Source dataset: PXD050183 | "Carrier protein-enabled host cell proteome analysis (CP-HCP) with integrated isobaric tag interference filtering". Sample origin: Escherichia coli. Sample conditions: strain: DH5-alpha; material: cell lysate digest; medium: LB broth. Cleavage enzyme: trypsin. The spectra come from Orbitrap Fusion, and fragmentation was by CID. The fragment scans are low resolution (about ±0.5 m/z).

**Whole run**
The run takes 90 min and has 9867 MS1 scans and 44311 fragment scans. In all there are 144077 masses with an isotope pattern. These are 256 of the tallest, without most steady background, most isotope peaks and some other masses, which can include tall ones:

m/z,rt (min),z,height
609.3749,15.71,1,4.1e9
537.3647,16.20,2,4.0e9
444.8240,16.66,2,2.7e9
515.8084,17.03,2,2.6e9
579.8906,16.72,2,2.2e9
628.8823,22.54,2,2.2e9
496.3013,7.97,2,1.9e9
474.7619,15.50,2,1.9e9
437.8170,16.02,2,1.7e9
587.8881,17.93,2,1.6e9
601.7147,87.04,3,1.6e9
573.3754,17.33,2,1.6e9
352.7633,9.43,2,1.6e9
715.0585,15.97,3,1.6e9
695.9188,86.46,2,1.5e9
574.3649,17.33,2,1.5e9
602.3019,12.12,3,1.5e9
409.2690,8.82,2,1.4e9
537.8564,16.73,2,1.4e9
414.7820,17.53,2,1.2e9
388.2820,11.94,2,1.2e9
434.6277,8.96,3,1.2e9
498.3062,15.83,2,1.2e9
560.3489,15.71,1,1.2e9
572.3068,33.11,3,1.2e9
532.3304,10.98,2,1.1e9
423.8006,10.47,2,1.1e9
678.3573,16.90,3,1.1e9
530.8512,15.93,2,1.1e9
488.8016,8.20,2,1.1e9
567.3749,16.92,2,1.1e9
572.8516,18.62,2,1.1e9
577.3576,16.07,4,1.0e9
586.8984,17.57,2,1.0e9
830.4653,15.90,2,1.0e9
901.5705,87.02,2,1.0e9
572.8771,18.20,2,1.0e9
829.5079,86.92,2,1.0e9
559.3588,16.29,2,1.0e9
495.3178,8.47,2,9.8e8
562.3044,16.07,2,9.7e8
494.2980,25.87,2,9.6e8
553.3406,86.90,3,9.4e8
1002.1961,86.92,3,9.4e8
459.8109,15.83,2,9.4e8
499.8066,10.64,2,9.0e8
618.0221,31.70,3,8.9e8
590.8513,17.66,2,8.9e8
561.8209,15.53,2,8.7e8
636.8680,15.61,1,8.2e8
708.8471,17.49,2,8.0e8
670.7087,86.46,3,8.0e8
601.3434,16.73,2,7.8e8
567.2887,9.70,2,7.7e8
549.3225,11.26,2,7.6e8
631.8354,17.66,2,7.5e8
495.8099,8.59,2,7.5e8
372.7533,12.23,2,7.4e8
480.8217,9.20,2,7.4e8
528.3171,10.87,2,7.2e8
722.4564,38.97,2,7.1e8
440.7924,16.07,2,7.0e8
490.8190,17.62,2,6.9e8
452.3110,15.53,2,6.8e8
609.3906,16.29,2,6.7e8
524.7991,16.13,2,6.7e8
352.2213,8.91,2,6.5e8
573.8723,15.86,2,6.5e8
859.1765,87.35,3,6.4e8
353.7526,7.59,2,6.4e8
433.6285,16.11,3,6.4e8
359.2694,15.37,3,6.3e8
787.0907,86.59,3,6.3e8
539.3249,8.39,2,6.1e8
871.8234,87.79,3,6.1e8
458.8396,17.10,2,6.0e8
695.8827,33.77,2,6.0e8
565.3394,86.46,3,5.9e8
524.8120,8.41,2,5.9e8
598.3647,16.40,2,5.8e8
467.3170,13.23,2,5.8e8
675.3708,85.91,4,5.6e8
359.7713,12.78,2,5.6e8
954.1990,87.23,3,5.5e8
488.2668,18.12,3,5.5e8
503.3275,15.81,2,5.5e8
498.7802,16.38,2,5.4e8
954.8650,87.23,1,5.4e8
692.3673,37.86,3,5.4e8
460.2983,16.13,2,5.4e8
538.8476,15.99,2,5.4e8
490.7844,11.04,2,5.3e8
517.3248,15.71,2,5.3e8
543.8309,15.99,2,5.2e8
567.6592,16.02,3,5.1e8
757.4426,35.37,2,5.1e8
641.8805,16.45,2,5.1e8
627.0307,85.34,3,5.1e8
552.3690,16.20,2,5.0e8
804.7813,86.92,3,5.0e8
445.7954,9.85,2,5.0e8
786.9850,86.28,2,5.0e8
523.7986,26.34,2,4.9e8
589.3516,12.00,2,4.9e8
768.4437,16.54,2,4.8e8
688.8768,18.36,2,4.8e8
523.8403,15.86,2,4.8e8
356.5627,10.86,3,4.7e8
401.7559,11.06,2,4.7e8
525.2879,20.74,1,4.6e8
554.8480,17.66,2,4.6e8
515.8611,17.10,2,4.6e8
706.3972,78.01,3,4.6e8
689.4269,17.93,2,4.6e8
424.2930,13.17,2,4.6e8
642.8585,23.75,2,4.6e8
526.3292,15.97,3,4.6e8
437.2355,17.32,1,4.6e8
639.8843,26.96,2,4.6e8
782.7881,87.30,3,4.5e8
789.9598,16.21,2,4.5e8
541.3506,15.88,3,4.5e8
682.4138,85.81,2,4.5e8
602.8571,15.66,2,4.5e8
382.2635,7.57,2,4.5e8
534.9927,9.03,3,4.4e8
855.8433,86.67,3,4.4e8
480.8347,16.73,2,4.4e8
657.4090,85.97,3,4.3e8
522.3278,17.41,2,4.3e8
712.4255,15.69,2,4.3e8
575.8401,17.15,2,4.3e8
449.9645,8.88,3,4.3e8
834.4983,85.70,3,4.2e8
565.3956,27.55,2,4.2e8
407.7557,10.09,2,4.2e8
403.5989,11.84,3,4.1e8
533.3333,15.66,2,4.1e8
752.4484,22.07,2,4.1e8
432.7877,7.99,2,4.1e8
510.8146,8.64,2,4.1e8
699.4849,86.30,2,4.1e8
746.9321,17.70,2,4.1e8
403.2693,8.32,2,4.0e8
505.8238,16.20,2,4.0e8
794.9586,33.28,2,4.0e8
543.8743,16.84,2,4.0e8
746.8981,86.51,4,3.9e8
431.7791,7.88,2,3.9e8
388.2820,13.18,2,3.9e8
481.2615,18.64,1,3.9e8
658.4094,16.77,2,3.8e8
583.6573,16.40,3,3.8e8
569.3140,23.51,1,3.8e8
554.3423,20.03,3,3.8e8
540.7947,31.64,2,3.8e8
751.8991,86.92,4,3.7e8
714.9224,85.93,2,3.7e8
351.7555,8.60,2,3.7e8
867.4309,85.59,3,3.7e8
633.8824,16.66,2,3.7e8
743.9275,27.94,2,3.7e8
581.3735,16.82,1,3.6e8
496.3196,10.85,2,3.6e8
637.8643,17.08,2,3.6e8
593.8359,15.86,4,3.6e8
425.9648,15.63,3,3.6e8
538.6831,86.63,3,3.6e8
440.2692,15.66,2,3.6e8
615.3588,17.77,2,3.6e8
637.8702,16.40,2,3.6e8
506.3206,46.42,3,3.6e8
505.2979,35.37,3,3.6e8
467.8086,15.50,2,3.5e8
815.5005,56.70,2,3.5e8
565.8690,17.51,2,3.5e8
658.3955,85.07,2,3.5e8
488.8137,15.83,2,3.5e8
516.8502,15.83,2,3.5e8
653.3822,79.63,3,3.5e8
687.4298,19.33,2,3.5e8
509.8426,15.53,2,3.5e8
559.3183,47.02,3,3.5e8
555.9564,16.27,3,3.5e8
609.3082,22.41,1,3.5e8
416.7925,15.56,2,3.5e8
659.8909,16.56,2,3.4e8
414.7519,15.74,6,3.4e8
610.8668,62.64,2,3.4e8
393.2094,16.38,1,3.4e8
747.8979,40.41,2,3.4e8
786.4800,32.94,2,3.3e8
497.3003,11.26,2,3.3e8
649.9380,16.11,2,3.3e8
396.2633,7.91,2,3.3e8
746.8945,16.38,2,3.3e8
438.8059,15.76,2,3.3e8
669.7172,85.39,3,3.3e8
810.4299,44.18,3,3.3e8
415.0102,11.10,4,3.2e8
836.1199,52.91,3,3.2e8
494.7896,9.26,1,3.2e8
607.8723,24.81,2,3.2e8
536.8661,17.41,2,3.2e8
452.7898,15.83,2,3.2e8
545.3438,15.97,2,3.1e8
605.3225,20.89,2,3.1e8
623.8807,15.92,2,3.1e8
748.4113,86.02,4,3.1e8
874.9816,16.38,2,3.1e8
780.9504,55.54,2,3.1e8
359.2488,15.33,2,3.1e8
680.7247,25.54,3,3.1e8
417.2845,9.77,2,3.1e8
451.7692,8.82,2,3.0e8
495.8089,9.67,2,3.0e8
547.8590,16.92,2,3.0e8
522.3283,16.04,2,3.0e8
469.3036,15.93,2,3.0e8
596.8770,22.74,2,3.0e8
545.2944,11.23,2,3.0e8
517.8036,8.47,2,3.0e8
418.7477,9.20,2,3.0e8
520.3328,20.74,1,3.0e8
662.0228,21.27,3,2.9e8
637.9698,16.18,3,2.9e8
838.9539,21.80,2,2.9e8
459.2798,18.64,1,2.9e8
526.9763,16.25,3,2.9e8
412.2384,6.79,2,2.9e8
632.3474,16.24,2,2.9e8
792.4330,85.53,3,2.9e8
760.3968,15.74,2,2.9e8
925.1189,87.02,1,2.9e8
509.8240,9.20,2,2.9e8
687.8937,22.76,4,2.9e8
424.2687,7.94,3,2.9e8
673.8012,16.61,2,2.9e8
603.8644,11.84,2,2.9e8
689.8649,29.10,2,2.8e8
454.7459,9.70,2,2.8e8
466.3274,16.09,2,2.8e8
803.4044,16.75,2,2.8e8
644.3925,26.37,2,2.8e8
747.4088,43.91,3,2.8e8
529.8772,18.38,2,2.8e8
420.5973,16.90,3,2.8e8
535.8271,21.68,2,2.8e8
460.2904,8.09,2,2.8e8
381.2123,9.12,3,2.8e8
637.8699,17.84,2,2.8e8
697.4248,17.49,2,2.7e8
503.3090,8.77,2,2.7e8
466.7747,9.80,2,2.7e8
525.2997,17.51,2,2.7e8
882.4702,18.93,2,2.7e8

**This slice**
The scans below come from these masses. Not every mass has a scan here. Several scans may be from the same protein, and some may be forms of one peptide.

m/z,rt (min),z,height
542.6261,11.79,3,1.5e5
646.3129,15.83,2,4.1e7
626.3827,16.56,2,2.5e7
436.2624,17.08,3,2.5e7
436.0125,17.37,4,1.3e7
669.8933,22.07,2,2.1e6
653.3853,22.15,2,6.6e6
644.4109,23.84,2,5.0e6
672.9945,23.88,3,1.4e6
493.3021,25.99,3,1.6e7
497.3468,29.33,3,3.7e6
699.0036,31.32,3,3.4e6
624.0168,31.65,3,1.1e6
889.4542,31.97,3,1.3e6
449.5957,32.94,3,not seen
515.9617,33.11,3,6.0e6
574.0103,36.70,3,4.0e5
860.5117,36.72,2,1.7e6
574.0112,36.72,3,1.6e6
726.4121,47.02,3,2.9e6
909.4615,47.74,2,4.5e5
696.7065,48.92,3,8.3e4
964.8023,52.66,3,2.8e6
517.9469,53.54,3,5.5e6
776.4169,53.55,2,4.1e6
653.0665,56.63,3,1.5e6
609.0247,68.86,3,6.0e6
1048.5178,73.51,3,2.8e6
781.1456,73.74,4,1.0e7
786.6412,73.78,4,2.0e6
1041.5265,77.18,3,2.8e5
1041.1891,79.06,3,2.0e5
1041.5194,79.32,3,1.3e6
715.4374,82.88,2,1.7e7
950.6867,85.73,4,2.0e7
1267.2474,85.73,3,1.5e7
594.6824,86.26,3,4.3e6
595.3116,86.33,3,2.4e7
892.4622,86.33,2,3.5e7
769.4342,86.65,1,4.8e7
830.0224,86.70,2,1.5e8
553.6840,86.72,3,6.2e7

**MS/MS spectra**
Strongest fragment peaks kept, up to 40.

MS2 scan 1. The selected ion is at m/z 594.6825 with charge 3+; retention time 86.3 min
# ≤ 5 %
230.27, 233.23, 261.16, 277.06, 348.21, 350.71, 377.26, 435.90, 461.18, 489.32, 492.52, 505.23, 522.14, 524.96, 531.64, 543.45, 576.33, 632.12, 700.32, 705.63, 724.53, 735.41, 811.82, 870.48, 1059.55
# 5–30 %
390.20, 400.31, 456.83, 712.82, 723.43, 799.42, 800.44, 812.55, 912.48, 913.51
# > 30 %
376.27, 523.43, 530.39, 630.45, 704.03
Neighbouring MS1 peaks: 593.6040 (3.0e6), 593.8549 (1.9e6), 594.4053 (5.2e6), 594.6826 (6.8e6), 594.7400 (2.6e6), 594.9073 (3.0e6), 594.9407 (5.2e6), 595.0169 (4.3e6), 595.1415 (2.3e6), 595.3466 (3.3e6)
Peptide call: (tmt)-ENQVVLFEAFK(tmt)
Confidence: high
Source protein: Uncharacterized oxidoreductase YgjR (ygjR, P42599)
Fragment assignments:
y1	376.27
y2	523.43
y4	723.43
y5	870.48
y5^2+	435.90
b4	700.32
b5	799.42
b5^2+	400.31
b6	912.48
b6^2+	456.83
b7	1059.55
b7^2+	530.39
b9^2+	630.45
b10^2+	704.03
y2-H2O	505.23
y3-H2O	576.33
y1 isotope	377.26
y4 isotope	724.53
b5 isotope	800.44
b6 isotope	913.51

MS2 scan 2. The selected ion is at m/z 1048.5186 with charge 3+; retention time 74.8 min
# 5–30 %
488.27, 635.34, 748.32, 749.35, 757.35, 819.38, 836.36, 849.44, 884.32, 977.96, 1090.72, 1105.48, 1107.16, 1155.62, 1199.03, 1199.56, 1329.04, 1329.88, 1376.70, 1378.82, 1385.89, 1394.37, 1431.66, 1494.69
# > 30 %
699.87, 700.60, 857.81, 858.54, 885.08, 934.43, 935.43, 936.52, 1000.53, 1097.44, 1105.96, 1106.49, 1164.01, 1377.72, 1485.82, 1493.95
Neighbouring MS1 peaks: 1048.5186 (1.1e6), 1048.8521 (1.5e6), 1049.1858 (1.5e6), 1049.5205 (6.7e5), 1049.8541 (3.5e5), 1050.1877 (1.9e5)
Peptide call: (tmt)-EEFLADNPGIDAEDANVQQFNAQK(tmt) with a sodium ion in place of a proton (+21.982 Da) (unlocalised)
Confidence: low
Source protein: Acidic protein MsyB (msyB, P25738), if the peptide is right
Fragment assignments:
y5	836.36
y10	1376.70
y11^2+	757.35
y13^2+	857.81
y18^2+	1105.96
y20^2+	1199.03
y22^2+	1329.04
b2	488.27
b3	635.34
b4	748.32
b5	819.38
b6	934.43
b14^2+	884.32
b18^2+	1090.72

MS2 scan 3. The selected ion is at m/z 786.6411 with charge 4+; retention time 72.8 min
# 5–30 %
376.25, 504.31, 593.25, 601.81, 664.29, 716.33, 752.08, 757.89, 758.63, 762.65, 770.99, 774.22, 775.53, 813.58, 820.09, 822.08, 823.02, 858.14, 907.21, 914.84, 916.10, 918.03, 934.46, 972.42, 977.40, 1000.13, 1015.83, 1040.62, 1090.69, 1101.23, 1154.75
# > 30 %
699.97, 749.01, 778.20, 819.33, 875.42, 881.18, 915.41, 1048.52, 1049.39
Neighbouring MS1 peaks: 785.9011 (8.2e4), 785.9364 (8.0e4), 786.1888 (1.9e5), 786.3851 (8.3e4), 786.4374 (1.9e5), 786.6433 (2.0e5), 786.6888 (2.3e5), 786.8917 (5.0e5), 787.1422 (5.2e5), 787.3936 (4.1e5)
Peptide call: no confident match

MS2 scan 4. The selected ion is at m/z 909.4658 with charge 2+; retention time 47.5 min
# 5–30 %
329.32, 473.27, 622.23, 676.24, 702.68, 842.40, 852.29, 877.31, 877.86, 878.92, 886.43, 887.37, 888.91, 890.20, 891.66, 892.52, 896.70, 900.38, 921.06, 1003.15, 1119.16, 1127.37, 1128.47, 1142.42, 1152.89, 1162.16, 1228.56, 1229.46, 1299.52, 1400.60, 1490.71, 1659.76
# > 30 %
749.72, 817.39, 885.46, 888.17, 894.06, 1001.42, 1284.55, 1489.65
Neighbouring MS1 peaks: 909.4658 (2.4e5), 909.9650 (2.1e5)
Peptide call: (tmt)-VPFEDLPDEEVGSR
Confidence: fairly high
Source protein: Glutamate synthase [NADPH] large chain (gltB, P09831)
Fragment assignments:
y6	676.24
y8	888.17
y9	1001.42
y13	1489.65
b1	329.32
b5	817.39
b8	1142.42
b10	1400.60
y11-NH3	1228.56
precursor-H2O^2+	900.38
y11-NH3 isotope	1229.46
y13 isotope	1490.71

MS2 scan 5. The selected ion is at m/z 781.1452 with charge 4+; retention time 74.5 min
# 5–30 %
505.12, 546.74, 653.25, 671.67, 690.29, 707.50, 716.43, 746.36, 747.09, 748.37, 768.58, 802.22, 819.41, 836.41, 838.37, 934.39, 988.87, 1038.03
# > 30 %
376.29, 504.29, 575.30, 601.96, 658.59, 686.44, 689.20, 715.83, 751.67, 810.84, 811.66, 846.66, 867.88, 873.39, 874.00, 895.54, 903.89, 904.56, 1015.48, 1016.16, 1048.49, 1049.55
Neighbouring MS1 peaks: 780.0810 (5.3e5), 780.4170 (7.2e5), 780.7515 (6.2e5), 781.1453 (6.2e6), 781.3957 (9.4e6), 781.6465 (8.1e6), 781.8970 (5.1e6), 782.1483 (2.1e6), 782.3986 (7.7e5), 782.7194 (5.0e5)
Peptide call: (tmt)-EEFLADNPGIDAEDANVQQFNAQK(tmt)
Confidence: high
Source protein: Acidic protein MsyB (msyB, P25738)
Fragment assignments:
y1	376.29
y2	504.29
y3	575.30
y5	836.41
y7^2+	546.74
y9^2+	653.25
y11^2+	746.36
y12^2+	810.84
y13^2+	846.66
y14^2+	903.89
y16^2+	988.87
b4	748.37
b5	819.41
b6	934.39
b7	1048.49
b12^2+	751.67
b14^2+	873.39
b17^2+	1015.48
y2 isotope	505.12
b7 isotope	1049.55

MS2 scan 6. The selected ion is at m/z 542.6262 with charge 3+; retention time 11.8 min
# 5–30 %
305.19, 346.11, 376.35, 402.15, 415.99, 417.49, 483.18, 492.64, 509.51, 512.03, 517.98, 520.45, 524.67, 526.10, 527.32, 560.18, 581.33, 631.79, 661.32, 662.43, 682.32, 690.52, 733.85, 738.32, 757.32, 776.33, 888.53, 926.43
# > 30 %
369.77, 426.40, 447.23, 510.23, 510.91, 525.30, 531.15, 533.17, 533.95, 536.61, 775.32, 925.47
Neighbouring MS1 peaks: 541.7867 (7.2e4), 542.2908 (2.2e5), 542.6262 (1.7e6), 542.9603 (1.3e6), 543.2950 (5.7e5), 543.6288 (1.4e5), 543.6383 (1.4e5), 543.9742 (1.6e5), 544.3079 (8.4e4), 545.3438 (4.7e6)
Peptide call: (tmt)-AHNGEINTITGNR
Confidence: high
Source protein: Glutamate synthase [NADPH] large chain (gltB, P09831)
Fragment assignments:
y3	346.11
y4	447.23
y5	560.18
y6	661.32
y7	775.32
y8	888.53
y9^2+	509.51
b4^2+	305.19
b5	738.32
b5^2+	369.77
b6^2+	426.40
b7^2+	483.18
b8^2+	533.95
y7-H2O	757.32
b10-H2O^2+	631.79
a4 or b9-H2O^2+	581.33
precursor-H2O^3+	536.61
y7 isotope	776.33

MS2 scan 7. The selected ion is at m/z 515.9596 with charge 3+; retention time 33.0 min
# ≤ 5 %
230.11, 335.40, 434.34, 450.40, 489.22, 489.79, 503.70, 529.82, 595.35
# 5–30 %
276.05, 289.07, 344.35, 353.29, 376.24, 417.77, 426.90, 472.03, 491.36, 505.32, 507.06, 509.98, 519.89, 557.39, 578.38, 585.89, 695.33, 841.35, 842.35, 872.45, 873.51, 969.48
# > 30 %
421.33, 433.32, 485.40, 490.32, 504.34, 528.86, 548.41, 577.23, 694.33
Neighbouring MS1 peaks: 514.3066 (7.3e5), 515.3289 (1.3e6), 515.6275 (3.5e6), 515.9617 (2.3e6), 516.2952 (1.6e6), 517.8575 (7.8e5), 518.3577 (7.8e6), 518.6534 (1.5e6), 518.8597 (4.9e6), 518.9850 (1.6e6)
Peptide call: (tmt)-MYAVFQSGGK(tmt)
Confidence: high
Source protein: Large ribosomal subunit protein bL21 (rplU, P0AG49)
Fragment assignments:
y1	376.24
y2	433.32
y3	490.32
y4	577.23
y5^2+	353.29
y6^2+	426.90
b3	595.35
b4	694.33
b5	841.35
b5^2+	421.33
b6	969.48
b6^2+	485.40
b7^2+	528.86
b8^2+	557.39
b9^2+	585.89
y5-H2O^2+	344.35
y6-H2O^2+	417.77
b7-H2O^2+	519.89
b8-H2O^2+	548.41
precursor-H2O^3+	509.98
y2 isotope	434.34
y3 isotope	491.36
y4 isotope	578.38
b4 isotope	695.33
b5 isotope	842.35

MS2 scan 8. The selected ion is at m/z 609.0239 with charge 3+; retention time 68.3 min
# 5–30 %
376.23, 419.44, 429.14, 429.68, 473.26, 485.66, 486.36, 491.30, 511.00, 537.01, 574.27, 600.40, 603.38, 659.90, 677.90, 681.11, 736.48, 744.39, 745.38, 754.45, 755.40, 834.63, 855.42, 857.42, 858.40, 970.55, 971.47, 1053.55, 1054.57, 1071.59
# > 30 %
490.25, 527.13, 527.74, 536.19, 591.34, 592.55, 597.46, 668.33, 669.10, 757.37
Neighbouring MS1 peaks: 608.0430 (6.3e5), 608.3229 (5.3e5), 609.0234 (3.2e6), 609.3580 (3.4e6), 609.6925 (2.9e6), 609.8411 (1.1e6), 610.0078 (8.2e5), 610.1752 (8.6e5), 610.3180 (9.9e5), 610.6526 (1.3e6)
Peptide call: no reliable match

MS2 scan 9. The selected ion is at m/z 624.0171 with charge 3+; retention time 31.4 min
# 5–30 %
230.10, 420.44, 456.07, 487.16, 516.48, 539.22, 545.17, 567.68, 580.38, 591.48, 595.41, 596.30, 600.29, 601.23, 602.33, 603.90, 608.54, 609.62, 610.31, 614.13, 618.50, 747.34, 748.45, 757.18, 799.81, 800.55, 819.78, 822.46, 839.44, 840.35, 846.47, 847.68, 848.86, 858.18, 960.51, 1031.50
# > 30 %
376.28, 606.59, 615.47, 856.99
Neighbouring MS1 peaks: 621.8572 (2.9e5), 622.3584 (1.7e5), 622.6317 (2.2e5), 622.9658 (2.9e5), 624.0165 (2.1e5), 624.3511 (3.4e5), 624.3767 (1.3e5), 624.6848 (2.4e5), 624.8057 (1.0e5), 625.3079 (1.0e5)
Peptide call: (tmt)-EQIFVNAPAGWRPR
Confidence: high
Source protein: Glutamate synthase [NADPH] large chain (gltB, P09831)
Fragment assignments:
y4	614.13
y7	839.44
y7^2+	420.44
y8^2+	456.07
b2	487.16
b4	747.34
b5	846.47
b6	960.51
b7	1031.50
b7^2+	516.48
b12^2+	799.81
b13^2+	848.86
y4-H2O	596.30
b9-H2O^2+	591.48
b3 or b9^2+	600.29

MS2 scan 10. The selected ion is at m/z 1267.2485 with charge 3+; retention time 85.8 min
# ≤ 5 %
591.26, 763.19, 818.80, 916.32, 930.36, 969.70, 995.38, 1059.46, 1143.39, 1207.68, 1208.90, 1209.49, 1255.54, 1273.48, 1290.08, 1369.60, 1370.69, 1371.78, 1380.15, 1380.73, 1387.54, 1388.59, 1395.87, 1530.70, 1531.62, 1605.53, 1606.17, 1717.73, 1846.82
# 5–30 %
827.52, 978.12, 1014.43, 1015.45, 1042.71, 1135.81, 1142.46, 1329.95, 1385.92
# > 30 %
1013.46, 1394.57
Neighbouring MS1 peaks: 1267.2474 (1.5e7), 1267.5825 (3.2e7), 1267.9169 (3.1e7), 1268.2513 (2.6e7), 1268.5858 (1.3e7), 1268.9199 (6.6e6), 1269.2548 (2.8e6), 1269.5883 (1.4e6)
Peptide call: (tmt)-QEWQEENTLHEWDEGEFQLEPPLDTEEGR
Confidence: high
Source protein: Acidic protein MsyB (msyB, P25738)
Fragment assignments:
y5	591.26
y8	916.32
y9	1013.46
y10	1142.46
y11	1255.54
y13	1530.70
b5	930.36
b6	1059.46
b9	1387.54
b11^2+	827.52
b13^2+	978.12
b16^2+	1135.81
b17^2+	1209.49
b18^2+	1273.48
b19^2+	1329.95
b20^2+	1394.57
y9-H2O	995.38
b9-H2O	1369.60
y9 isotope	1014.43
y10 isotope	1143.39
b9 isotope	1388.59
y13 isotope	1531.62

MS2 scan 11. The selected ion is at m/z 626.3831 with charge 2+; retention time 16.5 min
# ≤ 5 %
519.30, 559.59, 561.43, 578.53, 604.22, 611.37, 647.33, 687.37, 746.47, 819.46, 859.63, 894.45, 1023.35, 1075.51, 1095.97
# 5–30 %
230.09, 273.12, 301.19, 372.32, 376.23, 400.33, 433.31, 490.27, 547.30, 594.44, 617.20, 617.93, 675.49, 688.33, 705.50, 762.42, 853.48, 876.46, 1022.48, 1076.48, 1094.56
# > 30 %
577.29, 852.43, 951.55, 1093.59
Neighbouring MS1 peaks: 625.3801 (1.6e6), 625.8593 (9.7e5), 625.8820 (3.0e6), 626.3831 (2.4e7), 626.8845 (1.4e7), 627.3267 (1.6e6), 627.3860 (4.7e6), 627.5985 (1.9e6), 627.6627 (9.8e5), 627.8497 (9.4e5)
Against scan 7, the neutral mass is about 294.11 Da lighter. Recurring here: scan 7's y1, y2, y3 and y4. Shifted by that mass: that scan's b3 to 301.19 (b1 here), b4 to 400.33 (b2 here), b5 to 547.30 (b3 here), b6 to 675.49 (b4 here).
Peptide call: (tmt)-AVFQSGGK(tmt)
Confidence: high
Source protein: Large ribosomal subunit protein bL21 (rplU, P0AG49)
Fragment assignments:
y1	376.23
y2	433.31
y3	490.27
y4	577.29
y5	705.50
y6	852.43
y7	951.55
b1	301.19
b2	400.33
b3	547.30
b4	675.49
b5	762.42
b6	819.46
b7	876.46
y5-H2O	687.37
y5-NH3	688.33
a1	273.12
a2	372.32
a3	519.30
a4	647.33
precursor-H2O^2+	617.20
y6 isotope	853.48

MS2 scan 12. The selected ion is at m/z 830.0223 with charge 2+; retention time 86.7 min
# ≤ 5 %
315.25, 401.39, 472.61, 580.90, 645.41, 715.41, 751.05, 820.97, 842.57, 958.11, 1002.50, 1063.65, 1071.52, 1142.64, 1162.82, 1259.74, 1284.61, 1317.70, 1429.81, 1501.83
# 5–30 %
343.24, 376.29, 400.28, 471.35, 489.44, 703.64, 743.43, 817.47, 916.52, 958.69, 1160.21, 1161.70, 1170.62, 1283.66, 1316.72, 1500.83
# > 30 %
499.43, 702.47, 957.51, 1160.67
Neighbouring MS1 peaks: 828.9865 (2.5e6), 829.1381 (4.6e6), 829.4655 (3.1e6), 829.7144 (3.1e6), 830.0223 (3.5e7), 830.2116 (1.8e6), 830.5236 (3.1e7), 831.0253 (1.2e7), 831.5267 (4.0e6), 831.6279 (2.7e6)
Peptide call: (tmt)-IGVPFVDGGVIK(tmt)
Confidence: high
Source protein: Large ribosomal subunit protein bL21 (rplU, P0AG49)
Fragment assignments:
y1	376.29
y2	489.44
y4	645.41
y5	702.47
y6	817.47
y7	916.52
y8	1063.65
y9	1160.67
y9^2+	580.90
y10	1259.74
y11	1316.72
b1	343.24
b2	400.28
b3	499.43
b5	743.43
b6	842.57
b7	957.51
b9	1071.52
b10	1170.62
b11	1283.66
a1	315.25
a5	715.41
a3 or y2-H2O	471.35
precursor-H2O^2+	820.97
b2 isotope	401.39
y5 isotope	703.64
y9 isotope	1161.70
b11 isotope	1284.61
y11 isotope	1317.70

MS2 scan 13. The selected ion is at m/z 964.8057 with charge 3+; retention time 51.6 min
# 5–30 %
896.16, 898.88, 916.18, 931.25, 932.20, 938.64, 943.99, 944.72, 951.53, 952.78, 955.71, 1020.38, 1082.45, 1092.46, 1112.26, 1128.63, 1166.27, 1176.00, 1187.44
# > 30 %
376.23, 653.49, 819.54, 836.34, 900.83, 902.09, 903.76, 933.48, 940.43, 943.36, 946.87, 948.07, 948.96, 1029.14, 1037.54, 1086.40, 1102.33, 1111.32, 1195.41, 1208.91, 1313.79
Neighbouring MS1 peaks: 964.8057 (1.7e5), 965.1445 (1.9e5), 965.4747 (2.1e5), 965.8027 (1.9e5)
Relative to scan 5, the neutral mass is about 229.16 Da lighter. Shared peaks include that scan's y1, y5, y9^2+ and y14^2+. Moved by the same mass, divided by the ion's charge: scan 5's b17^2+ to 900.83.
Peptide call: EEFLADNPGIDAEDANVQQFNAQK(tmt)
Confidence: fairly high
Source protein: Acidic protein MsyB (msyB, P25738)
Fragment assignments:
y1	376.23
y5	836.34
y7	1092.46
y9^2+	653.49
y14^2+	903.76
y17^2+	1037.54
y20^2+	1187.44
b8	916.18
b10	1086.40
b17^2+	900.83
b19^2+	1029.14
b20^2+	1102.33
b22^2+	1195.41
y15-H2O^2+	951.53
b19-H2O^2+ or b19-NH3^2+	1020.38

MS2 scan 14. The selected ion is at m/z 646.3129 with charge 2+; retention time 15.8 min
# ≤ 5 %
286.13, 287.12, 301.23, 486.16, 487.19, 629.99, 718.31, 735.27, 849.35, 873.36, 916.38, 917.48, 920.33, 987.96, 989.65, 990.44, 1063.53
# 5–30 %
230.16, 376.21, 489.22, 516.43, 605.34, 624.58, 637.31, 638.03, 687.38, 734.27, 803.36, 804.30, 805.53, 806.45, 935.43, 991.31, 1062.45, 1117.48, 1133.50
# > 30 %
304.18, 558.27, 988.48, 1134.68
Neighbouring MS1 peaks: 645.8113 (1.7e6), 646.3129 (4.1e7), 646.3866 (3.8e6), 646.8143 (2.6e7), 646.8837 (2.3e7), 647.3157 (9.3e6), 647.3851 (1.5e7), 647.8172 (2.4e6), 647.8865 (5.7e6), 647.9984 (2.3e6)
Peptide call: (tmt)-AAADEWDER
Confidence: high
Source protein: Acidic protein MsyB (msyB, P25738)
Fragment assignments:
y2	304.18
y4	605.34
y5	734.27
y6	849.35
y7	920.33
y8	991.31
b1	301.23
b4	558.27
b5	687.38
b6	873.36
b7	988.48
b8	1117.48
y2-H2O	286.13
y2-NH3	287.12
precursor-H2O^2+	637.31
y5 isotope	735.27
b7 isotope	989.65

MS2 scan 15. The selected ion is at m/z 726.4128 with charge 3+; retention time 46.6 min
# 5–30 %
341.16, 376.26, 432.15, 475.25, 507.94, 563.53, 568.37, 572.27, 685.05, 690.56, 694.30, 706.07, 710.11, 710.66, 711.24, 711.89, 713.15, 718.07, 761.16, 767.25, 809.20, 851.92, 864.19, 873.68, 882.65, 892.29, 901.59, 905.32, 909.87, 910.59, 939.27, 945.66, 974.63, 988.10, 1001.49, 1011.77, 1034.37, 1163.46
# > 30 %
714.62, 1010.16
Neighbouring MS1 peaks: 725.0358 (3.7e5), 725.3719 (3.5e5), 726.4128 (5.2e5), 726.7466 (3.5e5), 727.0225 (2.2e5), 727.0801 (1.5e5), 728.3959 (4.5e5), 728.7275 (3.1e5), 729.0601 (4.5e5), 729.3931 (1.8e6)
Peptide call: (tmt)-ALGWK(tmt)PQETFESGIR
Confidence: high
Source protein: dTDP-glucose 4,6-dehydratase 1 (rfbB, P37759)
Fragment assignments:
y4	432.15
y10	1163.46
y11^2+	761.16
y13^2+	882.65
y14^2+	939.27
b8^2+	685.05
b13^2+	945.66
b5^2+ or y11^3+	507.94
y7 or b10^2+	809.20

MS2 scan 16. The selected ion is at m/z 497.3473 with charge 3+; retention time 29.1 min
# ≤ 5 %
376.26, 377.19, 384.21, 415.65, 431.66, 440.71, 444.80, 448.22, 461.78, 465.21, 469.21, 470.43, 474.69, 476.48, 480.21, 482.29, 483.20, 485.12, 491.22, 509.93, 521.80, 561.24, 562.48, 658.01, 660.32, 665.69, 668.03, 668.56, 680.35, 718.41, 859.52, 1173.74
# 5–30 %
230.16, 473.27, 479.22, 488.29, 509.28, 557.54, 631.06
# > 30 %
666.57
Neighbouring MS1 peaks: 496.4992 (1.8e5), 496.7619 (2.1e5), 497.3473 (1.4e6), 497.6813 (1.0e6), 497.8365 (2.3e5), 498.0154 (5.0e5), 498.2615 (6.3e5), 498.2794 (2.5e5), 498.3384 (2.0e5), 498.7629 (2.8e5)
Peptide call: (tmt)-FALVK(tmt)PK(tmt)
Confidence: high
Source protein: Glutamate synthase [NADPH] large chain (gltB, P09831)
Fragment assignments:
y1	376.26
y2	473.27
y4^2+	465.21
y5^2+	521.80
y6^2+	557.54
b2	448.22
b3	561.24
b4	660.32
b5^2+	509.28

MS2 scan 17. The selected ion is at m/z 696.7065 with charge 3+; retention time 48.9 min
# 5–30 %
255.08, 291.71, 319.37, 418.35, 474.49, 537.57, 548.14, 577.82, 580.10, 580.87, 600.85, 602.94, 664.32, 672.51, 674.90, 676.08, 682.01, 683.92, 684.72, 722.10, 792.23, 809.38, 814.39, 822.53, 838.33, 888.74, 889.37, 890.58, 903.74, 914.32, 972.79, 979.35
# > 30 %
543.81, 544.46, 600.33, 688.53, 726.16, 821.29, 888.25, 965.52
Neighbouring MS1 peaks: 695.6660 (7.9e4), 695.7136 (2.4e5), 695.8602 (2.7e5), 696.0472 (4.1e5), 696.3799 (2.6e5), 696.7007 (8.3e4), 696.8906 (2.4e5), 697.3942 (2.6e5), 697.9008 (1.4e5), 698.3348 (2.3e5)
Peptide call: (tmt)-RLVPFEDLPDEEVGSR isolated at M+1
Confidence: low
Source protein: Glutamate synthase [NADPH] large chain (gltB, P09831), if the peptide is right
Fragment assignments:
y3	319.37
y4	418.35
y8	888.25
b7^2+	543.81
b8^2+	600.33

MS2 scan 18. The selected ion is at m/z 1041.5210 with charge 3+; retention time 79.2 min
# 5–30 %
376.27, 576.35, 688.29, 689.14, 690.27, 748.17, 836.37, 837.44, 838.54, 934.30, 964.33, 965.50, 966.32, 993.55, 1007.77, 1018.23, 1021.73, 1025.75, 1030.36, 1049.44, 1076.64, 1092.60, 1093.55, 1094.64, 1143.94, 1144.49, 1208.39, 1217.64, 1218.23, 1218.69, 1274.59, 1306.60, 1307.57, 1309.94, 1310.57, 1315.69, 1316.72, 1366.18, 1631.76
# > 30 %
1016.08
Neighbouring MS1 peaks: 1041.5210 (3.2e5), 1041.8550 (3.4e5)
Relative to scan 5, the neutral mass is about 0.99 Da heavier. Recurring here: scan 5's b4, b6, y1 and y5.
Peptide call: (tmt)-EEFLADN(deam)PGIDAEDANVQQFNAQK(tmt)
Confidence: medium
Other possibilities: (tmt)-EEFLADNPGIDAEDAN(deam)VQQFNAQK(tmt) [very low]
Source protein: Acidic protein MsyB (msyB, P25738), if the peptide is right
Fragment assignments for the leading candidate:
y1	376.27
y4	689.14
y5	836.37
y6	964.33
y7	1092.60
b4	748.17
b6	934.30
b7	1049.44
b10	1316.72
b13	1631.76
b16^2+	966.32
b17^2+	1016.08
b20^2+	1217.64
b21^2+	1274.59
b22^2+	1310.57
y13-H2O^2+	837.44
b20-H2O^2+	1208.39

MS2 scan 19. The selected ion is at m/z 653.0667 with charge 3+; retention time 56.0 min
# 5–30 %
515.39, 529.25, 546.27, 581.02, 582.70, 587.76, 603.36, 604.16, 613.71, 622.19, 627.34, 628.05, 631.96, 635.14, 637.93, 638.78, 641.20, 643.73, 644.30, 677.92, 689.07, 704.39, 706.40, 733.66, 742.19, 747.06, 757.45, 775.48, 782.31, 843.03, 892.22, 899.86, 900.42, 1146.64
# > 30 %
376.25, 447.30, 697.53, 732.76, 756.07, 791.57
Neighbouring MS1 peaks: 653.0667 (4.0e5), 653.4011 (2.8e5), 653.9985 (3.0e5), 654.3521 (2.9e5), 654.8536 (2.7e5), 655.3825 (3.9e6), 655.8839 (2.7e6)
Peptide call: (tmt)-LVSEPGVGTIATGVAK(tmt)
Confidence: fairly high
Source protein: Glutamate synthase [NADPH] large chain (gltB, P09831)
Fragment assignments:
y1	376.25
y2	447.30
y3	546.27
y4	603.36
y5	704.39
y6	775.48
b3	529.25
b11^2+	627.34
b12^2+	677.92
b14^2+	756.07
b15^2+	791.57
y6-H2O	757.45
b13-H2O^2+	697.53
b14-H2O^2+	747.06

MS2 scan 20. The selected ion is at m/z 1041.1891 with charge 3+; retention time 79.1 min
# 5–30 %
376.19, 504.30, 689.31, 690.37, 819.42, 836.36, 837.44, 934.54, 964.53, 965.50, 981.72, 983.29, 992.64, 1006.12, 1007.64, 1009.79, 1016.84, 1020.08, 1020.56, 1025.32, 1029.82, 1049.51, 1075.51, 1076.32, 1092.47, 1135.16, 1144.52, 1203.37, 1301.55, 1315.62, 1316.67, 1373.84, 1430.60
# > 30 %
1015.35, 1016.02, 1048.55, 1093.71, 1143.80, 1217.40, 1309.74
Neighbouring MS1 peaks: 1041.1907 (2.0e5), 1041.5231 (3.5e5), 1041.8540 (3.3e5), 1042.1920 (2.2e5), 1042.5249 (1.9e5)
The same neutral mass as scan 5, in a different charge state, but 5 min later. Shared peaks include that scan's b5, b6, b7, b17^2+, y1, y2 and y5.
Peptide call: (tmt)-EEFLADNPGIDAEDANVQQFNAQK(tmt)
Confidence: fairly high
Source protein: Acidic protein MsyB (msyB, P25738)
Fragment assignments:
y1	376.19
y2	504.30
y4	689.31
y5	836.36
y6	964.53
y7	1092.47
b5	819.42
b6	934.54
b7	1048.55
b10	1315.62
b11	1430.60
b17^2+	1015.35
b19^2+	1143.80
b20^2+	1217.40
b22^2+	1309.74
b23^2+	1373.84
y7-NH3	1075.51
a7	1020.56
y5 isotope	837.44
b7 isotope	1049.51
b10 isotope	1316.67

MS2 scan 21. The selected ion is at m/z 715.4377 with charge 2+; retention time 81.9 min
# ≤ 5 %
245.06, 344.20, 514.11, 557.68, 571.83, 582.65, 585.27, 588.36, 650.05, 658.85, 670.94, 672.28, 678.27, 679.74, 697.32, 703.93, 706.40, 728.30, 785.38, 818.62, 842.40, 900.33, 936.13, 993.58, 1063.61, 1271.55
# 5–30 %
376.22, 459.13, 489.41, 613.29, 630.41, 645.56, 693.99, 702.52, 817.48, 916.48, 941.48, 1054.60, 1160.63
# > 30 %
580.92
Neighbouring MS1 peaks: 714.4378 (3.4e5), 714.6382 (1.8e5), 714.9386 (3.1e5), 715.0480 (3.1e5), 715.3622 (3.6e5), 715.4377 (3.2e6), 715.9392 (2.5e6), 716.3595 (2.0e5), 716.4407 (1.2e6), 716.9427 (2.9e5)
Compared with scan 12, this peptide measures about 229.17 Da lighter. Recurring here: scan 12's y2, y4, y5, y6, y7, y8, y9 and y9^2+. Shifted by that mass: that scan's b6 to 613.29, b7 to 728.30, b9 to 842.40, b10 to 941.48, b11 to 1054.60.
Peptide call: IGVPFVDGGVIK(tmt)
Confidence: high
Source protein: Large ribosomal subunit protein bL21 (rplU, P0AG49)
Fragment assignments:
y1	376.22
y2	489.41
y3	588.36
y4	645.56
y5	702.52
y6	817.48
y7	916.48
y8	1063.61
y9	1160.63
y9^2+	580.92
y10^2+	630.41
y11^2+	658.85
b6	613.29
b7	728.30
b8	785.38
b9	842.40
b10	941.48
b11	1054.60
y9-H2O^2+	571.83
precursor-H2O^2+	706.40
y6 isotope	818.62

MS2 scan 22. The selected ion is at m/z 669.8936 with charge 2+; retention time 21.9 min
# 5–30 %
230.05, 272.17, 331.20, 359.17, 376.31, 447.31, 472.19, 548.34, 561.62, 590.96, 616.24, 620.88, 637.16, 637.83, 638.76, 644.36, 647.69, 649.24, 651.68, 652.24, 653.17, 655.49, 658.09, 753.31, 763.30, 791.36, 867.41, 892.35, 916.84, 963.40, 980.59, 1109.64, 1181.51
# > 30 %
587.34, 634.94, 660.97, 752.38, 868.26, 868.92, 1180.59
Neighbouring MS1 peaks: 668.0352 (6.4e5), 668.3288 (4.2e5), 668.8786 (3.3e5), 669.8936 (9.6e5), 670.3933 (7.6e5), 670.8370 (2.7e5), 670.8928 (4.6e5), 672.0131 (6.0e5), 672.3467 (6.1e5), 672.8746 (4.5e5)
Peptide call: (tmt)-ELDGFTAK(tmt)
Confidence: high
Source protein: Glutamate synthase [NADPH] large chain (gltB, P09831)
Fragment assignments:
y1	376.31
y2	447.31
y3	548.34
y5	752.38
y6	867.41
y7	980.59
b1	359.17
b2	472.19
b3	587.34
b4	644.36
b5	791.36
b6	892.35
b7	963.40
a1	331.20
precursor-H2O^2+	660.97
y5 isotope	753.31

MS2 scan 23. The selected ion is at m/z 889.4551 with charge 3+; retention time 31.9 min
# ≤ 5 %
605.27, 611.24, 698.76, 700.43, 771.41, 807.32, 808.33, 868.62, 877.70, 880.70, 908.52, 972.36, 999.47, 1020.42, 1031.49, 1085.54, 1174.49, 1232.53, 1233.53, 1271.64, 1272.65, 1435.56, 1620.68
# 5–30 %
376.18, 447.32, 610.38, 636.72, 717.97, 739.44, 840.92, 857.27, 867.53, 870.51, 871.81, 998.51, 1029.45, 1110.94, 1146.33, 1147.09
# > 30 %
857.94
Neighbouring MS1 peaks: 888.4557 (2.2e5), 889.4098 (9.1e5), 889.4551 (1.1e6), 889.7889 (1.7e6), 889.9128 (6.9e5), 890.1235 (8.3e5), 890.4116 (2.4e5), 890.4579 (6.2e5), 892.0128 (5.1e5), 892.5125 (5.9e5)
Peptide call: (tmt)-TLQQAVQSGEYSDYQEYAK(tmt)
Confidence: high
Source protein: Glutamate synthase [NADPH] large chain (gltB, P09831)
Fragment assignments:
y1	376.18
y2	447.32
y3	610.38
y4	739.44
y5	867.53
y8	1232.53
y9^2+	698.76
b4	700.43
b5	771.41
b6	870.51
b7	998.51
b8	1085.54
b10	1271.64
b11^2+	717.97
b16^2+	1029.45
b17^2+	1110.94
b18^2+	1146.33
y5 isotope	868.62
b7 isotope	999.47
y8 isotope	1233.53
b10 isotope	1272.65

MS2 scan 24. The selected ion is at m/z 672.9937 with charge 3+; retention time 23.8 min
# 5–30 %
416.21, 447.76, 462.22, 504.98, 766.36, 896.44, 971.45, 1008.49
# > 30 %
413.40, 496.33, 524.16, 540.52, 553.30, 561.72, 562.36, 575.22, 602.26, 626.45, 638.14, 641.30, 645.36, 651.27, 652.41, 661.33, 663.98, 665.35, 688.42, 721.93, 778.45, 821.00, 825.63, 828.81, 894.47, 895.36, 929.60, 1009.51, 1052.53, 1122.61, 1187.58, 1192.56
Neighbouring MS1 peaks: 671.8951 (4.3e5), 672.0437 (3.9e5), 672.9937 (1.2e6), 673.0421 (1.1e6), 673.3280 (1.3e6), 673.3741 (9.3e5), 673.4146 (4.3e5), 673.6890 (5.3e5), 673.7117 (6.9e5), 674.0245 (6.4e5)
Peptide call: (tmt)-SGAYQSWIEQNYEGR
Confidence: fairly high
Source protein: dTDP-glucose 4,6-dehydratase 1 (rfbB, P37759)
Fragment assignments:
y4	524.16
y5	638.14
y6	766.36
y7	895.36
y8	1008.49
y8^2+	504.98
y10^2+	641.30
b7	1009.51
b8	1122.61
b8^2+	561.72
b9^2+	626.45
b12^2+	828.81
y7 isotope	896.44

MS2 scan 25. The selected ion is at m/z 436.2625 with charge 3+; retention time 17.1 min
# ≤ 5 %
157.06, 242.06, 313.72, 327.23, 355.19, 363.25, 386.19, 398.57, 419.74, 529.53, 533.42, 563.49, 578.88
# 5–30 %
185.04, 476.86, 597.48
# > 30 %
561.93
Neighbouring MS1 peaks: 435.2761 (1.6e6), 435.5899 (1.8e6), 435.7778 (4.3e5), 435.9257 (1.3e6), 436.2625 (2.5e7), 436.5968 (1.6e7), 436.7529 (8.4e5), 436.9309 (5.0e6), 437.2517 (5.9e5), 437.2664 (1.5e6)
Peptide call: no peptide assigned

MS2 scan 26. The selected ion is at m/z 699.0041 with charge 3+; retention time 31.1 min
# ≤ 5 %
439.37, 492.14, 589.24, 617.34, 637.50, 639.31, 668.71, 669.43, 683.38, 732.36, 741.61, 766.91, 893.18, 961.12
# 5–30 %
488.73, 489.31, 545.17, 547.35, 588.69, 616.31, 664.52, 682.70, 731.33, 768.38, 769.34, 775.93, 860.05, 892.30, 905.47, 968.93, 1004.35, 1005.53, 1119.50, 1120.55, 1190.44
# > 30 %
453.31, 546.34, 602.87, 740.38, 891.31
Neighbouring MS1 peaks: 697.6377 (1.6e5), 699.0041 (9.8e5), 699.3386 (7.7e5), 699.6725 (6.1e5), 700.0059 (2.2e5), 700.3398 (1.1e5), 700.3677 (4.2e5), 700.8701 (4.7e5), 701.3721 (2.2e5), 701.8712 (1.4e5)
Peptide call: (tmt)-YVFEHADIC(cam)DAPAMAR
Confidence: high
Source protein: dTDP-glucose 4,6-dehydratase 1 (rfbB, P37759)
Fragment assignments:
y5	545.17
y6	616.31
y7	731.33
y8	891.31
y9	1004.35
y10	1119.50
y11	1190.44
y12^2+	664.52
b2	492.14
b3	639.31
b4	768.38
b5	905.47
b5^2+	453.31
b6^2+	488.73
b7^2+	546.34
b8^2+	602.87
b9^2+	682.70
b10^2+	740.38
b11^2+	775.93
b13^2+	860.05
b15^2+	961.12
b11-H2O^2+	766.91
y6 isotope	617.34
y7 isotope	732.36
b4 isotope	769.34
y8 isotope	892.30
y9 isotope	1005.53
y10 isotope	1120.55

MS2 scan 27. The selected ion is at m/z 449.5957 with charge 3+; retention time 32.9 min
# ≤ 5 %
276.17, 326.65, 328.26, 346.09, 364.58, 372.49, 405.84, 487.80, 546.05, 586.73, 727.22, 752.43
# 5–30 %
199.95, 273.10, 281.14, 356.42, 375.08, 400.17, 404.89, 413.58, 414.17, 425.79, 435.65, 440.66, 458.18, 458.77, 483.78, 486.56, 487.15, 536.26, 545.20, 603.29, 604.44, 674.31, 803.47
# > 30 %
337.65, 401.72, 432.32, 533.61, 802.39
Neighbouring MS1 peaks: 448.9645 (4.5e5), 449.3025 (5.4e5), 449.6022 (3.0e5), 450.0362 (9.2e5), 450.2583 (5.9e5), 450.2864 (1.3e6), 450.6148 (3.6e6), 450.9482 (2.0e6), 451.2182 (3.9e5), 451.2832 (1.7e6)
Peptide call: (tmt)-ELMAQLGVTR
Confidence: high
Source protein: Glutamate synthase [NADPH] large chain (gltB, P09831)
Fragment assignments:
y2	276.17
y3	375.08
y4	432.32
y5	545.20
y5^2+	273.10
y6^2+	337.65
b3	603.29
b4	674.31
b5	802.39
b5^2+	401.72
b6^2+	458.18
b7^2+	487.15
b8^2+	536.26
b9^2+	586.73
y4-H2O	414.17
y5 isotope	546.05
b3 isotope	604.44
b5 isotope	803.47

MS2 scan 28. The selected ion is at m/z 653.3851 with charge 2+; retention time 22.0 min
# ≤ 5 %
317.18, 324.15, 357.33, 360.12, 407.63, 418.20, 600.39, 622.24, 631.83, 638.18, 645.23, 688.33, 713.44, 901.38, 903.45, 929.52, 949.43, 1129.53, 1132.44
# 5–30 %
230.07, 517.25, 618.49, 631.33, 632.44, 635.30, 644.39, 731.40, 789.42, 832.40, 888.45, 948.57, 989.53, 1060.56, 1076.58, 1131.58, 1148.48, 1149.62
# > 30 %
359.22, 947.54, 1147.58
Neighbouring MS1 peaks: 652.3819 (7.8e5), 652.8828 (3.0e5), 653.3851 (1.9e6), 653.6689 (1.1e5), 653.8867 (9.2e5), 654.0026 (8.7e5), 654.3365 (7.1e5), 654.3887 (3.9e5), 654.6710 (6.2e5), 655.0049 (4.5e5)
Peptide call: (tmt)-STVTITDLAR
Confidence: high
Source protein: Histidinol-phosphate aminotransferase (hisC, Q9S5G6)
Fragment assignments:
y3	359.22
y6	688.33
y7	789.42
y8	888.45
y9	989.53
b1	317.18
b2	418.20
b3	517.25
b4	618.49
b5	731.40
b6	832.40
b7	947.54
b8	1060.56
b9	1131.58
b4-H2O	600.39
b5-H2O	713.44
b7-H2O	929.52
precursor-H2O^2+	644.39
y3 isotope	360.12
b7 isotope	948.57
b9 isotope	1132.44

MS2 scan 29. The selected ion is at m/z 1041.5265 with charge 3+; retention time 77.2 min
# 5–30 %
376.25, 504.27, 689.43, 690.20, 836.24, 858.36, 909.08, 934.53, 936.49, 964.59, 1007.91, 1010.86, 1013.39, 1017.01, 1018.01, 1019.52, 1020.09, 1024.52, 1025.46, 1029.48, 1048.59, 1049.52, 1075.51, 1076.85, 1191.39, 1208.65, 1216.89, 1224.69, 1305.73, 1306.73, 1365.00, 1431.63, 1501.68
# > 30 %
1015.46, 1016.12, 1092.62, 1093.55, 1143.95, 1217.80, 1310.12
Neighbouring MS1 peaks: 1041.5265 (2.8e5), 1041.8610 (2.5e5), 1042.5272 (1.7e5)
Peptide call: (tmt)-EEFLADN(deam)PGIDAEDANVQQFNAQK(tmt)
Confidence: very low
Other possibilities: (tmt)-EEFLADNPGIDAEDANVQQFNAQK(tmt) isolated at M+1 [very low]; (tmt)-EEFLADNPGIDAEDAN(deam)VQQFNAQK(tmt) [very low]; (tmt)-EEFLADNPGIDAEDANVQ(deam)QFNAQK(tmt) [very low]
Source protein: Acidic protein MsyB (msyB, P25738)
Fragment assignments for the leading candidate:
y1	376.25
y2	504.27
y4	689.43
y6	964.59
y7	1092.62
y9	1305.73
b6	934.53
b7	1049.52
b11	1431.63
b17^2+	1016.12
b19^2+	1143.95
b20^2+	1217.80
b22^2+	1310.12
y7-NH3	1075.51
b20-H2O^2+	1208.65
y7 isotope	1093.55
y9 isotope	1306.73

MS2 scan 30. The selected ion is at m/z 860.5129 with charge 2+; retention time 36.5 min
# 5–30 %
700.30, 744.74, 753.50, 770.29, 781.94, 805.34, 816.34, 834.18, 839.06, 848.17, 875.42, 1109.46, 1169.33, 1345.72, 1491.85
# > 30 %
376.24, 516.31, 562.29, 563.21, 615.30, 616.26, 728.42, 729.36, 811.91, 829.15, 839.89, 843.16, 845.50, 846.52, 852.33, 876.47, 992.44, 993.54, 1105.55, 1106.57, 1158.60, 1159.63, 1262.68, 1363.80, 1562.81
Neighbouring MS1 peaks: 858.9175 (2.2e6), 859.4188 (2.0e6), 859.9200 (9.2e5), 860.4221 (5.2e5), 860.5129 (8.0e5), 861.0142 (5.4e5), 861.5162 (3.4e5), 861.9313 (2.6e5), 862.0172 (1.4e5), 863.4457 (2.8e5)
Peptide call: (tmt)-QTGVIFPADSVK(tmt)
Confidence: high
Source protein: Uncharacterized oxidoreductase YgjR (ygjR, P42599)
Fragment assignments:
y1	376.24
y3	562.29
y6	845.50
y7	992.44
y8	1105.55
b3	516.31
b4	615.30
b5	728.42
b6	875.42
b9	1158.60
y11-NH3	1345.72
a5	700.30
b4 isotope	616.26

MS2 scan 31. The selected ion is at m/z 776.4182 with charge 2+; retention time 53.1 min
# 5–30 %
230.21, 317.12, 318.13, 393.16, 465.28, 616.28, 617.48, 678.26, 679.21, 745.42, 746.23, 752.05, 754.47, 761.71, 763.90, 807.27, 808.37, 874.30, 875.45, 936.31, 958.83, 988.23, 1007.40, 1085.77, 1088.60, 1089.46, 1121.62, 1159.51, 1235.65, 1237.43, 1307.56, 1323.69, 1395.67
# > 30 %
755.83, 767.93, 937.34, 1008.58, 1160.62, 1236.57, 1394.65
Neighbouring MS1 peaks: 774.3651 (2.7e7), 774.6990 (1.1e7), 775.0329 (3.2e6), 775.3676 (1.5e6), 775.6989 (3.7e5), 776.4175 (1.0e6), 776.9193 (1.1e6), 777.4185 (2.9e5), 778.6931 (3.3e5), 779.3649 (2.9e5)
Peptide call: (tmt)-YATLEEAIDAAR
Confidence: high
Source protein: Acidic protein MsyB (msyB, P25738)
Fragment assignments:
y3	317.12
y6	616.28
y7	745.42
y8	874.30
y10	1088.60
y11	1159.51
b1	393.16
b4	678.26
b5	807.27
b6	936.31
b7	1007.40
b9	1235.65

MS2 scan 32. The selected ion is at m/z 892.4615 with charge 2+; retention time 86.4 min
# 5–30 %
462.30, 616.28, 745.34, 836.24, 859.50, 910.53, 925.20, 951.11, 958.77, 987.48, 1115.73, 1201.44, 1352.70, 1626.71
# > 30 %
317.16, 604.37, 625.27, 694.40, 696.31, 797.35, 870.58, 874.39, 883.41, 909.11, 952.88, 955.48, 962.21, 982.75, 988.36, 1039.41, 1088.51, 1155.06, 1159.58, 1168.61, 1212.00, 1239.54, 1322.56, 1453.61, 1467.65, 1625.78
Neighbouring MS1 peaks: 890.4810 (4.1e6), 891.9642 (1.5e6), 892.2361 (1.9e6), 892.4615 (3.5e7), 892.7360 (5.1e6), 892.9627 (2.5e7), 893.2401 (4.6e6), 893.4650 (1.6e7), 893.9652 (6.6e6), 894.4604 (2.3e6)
Relative to scan 31, this peptide measures about 232.09 Da heavier. The peaks in common include that scan's y3, y6, y7, y8, y10 and y11. Moved by the same mass: that scan's b1 to 625.27 (b3 here), b4 to 910.53 (b6 here), b5 to 1039.41 (b7 here), b6 to 1168.61 (b8 here), b7 to 1239.54 (b9 here).
Peptide call: (tmt)-TMYATLEEAIDAAR
Confidence: high
Source protein: Acidic protein MsyB (msyB, P25738)
Fragment assignments:
y3	317.16
y6	616.28
y7	745.34
y8	874.39
y9	987.48
y10	1088.51
y11	1159.58
y12	1322.56
y13	1453.61
b2	462.30
b3	625.27
b4	696.31
b5	797.35
b6	910.53
b7	1039.41
b8	1168.61
b9	1239.54
b10	1352.70
b11	1467.65
precursor-H2O^2+	883.41

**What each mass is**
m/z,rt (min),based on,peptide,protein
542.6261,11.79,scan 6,(tmt)-AHNGEINTITGNR,gltB
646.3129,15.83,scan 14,(tmt)-AAADEWDER,msyB
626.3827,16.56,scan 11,(tmt)-AVFQSGGK(tmt),rplU
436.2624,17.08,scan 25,unknown,-
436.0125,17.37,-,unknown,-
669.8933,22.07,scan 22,(tmt)-ELDGFTAK(tmt),gltB
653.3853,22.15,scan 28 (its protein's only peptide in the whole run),(tmt)-STVTITDLAR,hisC (rests on one peptide)
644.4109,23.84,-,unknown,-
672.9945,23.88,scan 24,(tmt)-SGAYQSWIEQNYEGR,rfbB
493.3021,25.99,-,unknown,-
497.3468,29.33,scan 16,(tmt)-FALVK(tmt)PK(tmt),gltB
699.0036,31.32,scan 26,(tmt)-YVFEHADIC(cam)DAPAMAR,rfbB
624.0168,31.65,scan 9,(tmt)-EQIFVNAPAGWRPR,gltB
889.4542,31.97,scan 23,(tmt)-TLQQAVQSGEYSDYQEYAK(tmt),gltB
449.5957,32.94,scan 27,(tmt)-ELMAQLGVTR,gltB
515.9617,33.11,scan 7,(tmt)-MYAVFQSGGK(tmt),rplU
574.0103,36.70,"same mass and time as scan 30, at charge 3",(tmt)-QTGVIFPADSVK(tmt),ygjR
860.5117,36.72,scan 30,(tmt)-QTGVIFPADSVK(tmt),ygjR
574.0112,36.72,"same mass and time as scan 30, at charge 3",(tmt)-QTGVIFPADSVK(tmt),ygjR
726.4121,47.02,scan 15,(tmt)-ALGWK(tmt)PQETFESGIR,rfbB
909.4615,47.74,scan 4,(tmt)-VPFEDLPDEEVGSR,gltB
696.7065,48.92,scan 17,(tmt)-RLVPFEDLPDEEVGSR isolated at M+1 (only a guess),"gltB, if the peptide is right"
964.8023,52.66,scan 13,EEFLADNPGIDAEDANVQQFNAQK(tmt),msyB
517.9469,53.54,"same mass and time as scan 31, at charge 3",(tmt)-YATLEEAIDAAR,msyB
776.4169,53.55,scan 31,(tmt)-YATLEEAIDAAR,msyB
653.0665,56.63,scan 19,(tmt)-LVSEPGVGTIATGVAK(tmt),gltB
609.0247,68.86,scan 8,unknown,-
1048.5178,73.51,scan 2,"(tmt)-EEFLADNPGIDAEDANVQQFNAQK(tmt) plus a sodium ion in place of a proton (+21.982 Da), site not determined (only a guess)","msyB, if the peptide is right"
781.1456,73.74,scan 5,(tmt)-EEFLADNPGIDAEDANVQQFNAQK(tmt),msyB
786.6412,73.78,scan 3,unknown,-
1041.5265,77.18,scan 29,(tmt)-EEFLADN(deam)PGIDAEDANVQQFNAQK(tmt) (modification uncertain),msyB
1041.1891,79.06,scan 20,(tmt)-EEFLADNPGIDAEDANVQQFNAQK(tmt),msyB
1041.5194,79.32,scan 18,(tmt)-EEFLADN(deam)PGIDAEDANVQQFNAQK(tmt) (uncertain),"msyB, if the peptide is right"
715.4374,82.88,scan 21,IGVPFVDGGVIK(tmt),rplU
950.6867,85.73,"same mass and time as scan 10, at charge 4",(tmt)-QEWQEENTLHEWDEGEFQLEPPLDTEEGR,msyB
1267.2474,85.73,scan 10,(tmt)-QEWQEENTLHEWDEGEFQLEPPLDTEEGR,msyB
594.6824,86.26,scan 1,(tmt)-ENQVVLFEAFK(tmt),ygjR
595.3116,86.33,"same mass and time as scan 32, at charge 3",(tmt)-TMYATLEEAIDAAR,msyB
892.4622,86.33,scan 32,(tmt)-TMYATLEEAIDAAR,msyB
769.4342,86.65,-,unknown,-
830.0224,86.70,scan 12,(tmt)-IGVPFVDGGVIK(tmt),rplU
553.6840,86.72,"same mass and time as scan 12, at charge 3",(tmt)-IGVPFVDGGVIK(tmt),rplU

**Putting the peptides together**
- Scans 1 and 30: 2 peptides of Uncharacterized oxidoreductase YgjR (ygjR, P42599). These scans cover residues 112-122 and 316-327 of its 328 residues.
- Scans 4, 6, 9, 16, 19, 22, 23 and 27: 8 peptides of Glutamate synthase [NADPH] large chain (gltB, P09831). These scans cover residues 138-151, 236-248, 434-447, 802-820, 1000-1015, 1149-1158, 1171-1178 and 1457-1463 of its 1486 residues. Scan 17 may belong here too.
- Scans 5, 10, 13, 14, 20, 29, 31 and 32: 5 peptides of Acidic protein MsyB (msyB, P25738). These scans cover residues 2-39 and 87-124 of its 124 residues. Scans 2 and 18 may belong here too.
- Scans 7, 11, 12 and 21: 3 peptides of Large ribosomal subunit protein bL21 (rplU, P0AG49). These scans cover residues 1-10 and 49-60 of its 103 residues.
- Scans 15, 24 and 26: 3 peptides of dTDP-glucose 4,6-dehydratase 1 (rfbB, P37759). These scans cover residues 52-67, 314-328 and 346-360 of its 361 residues.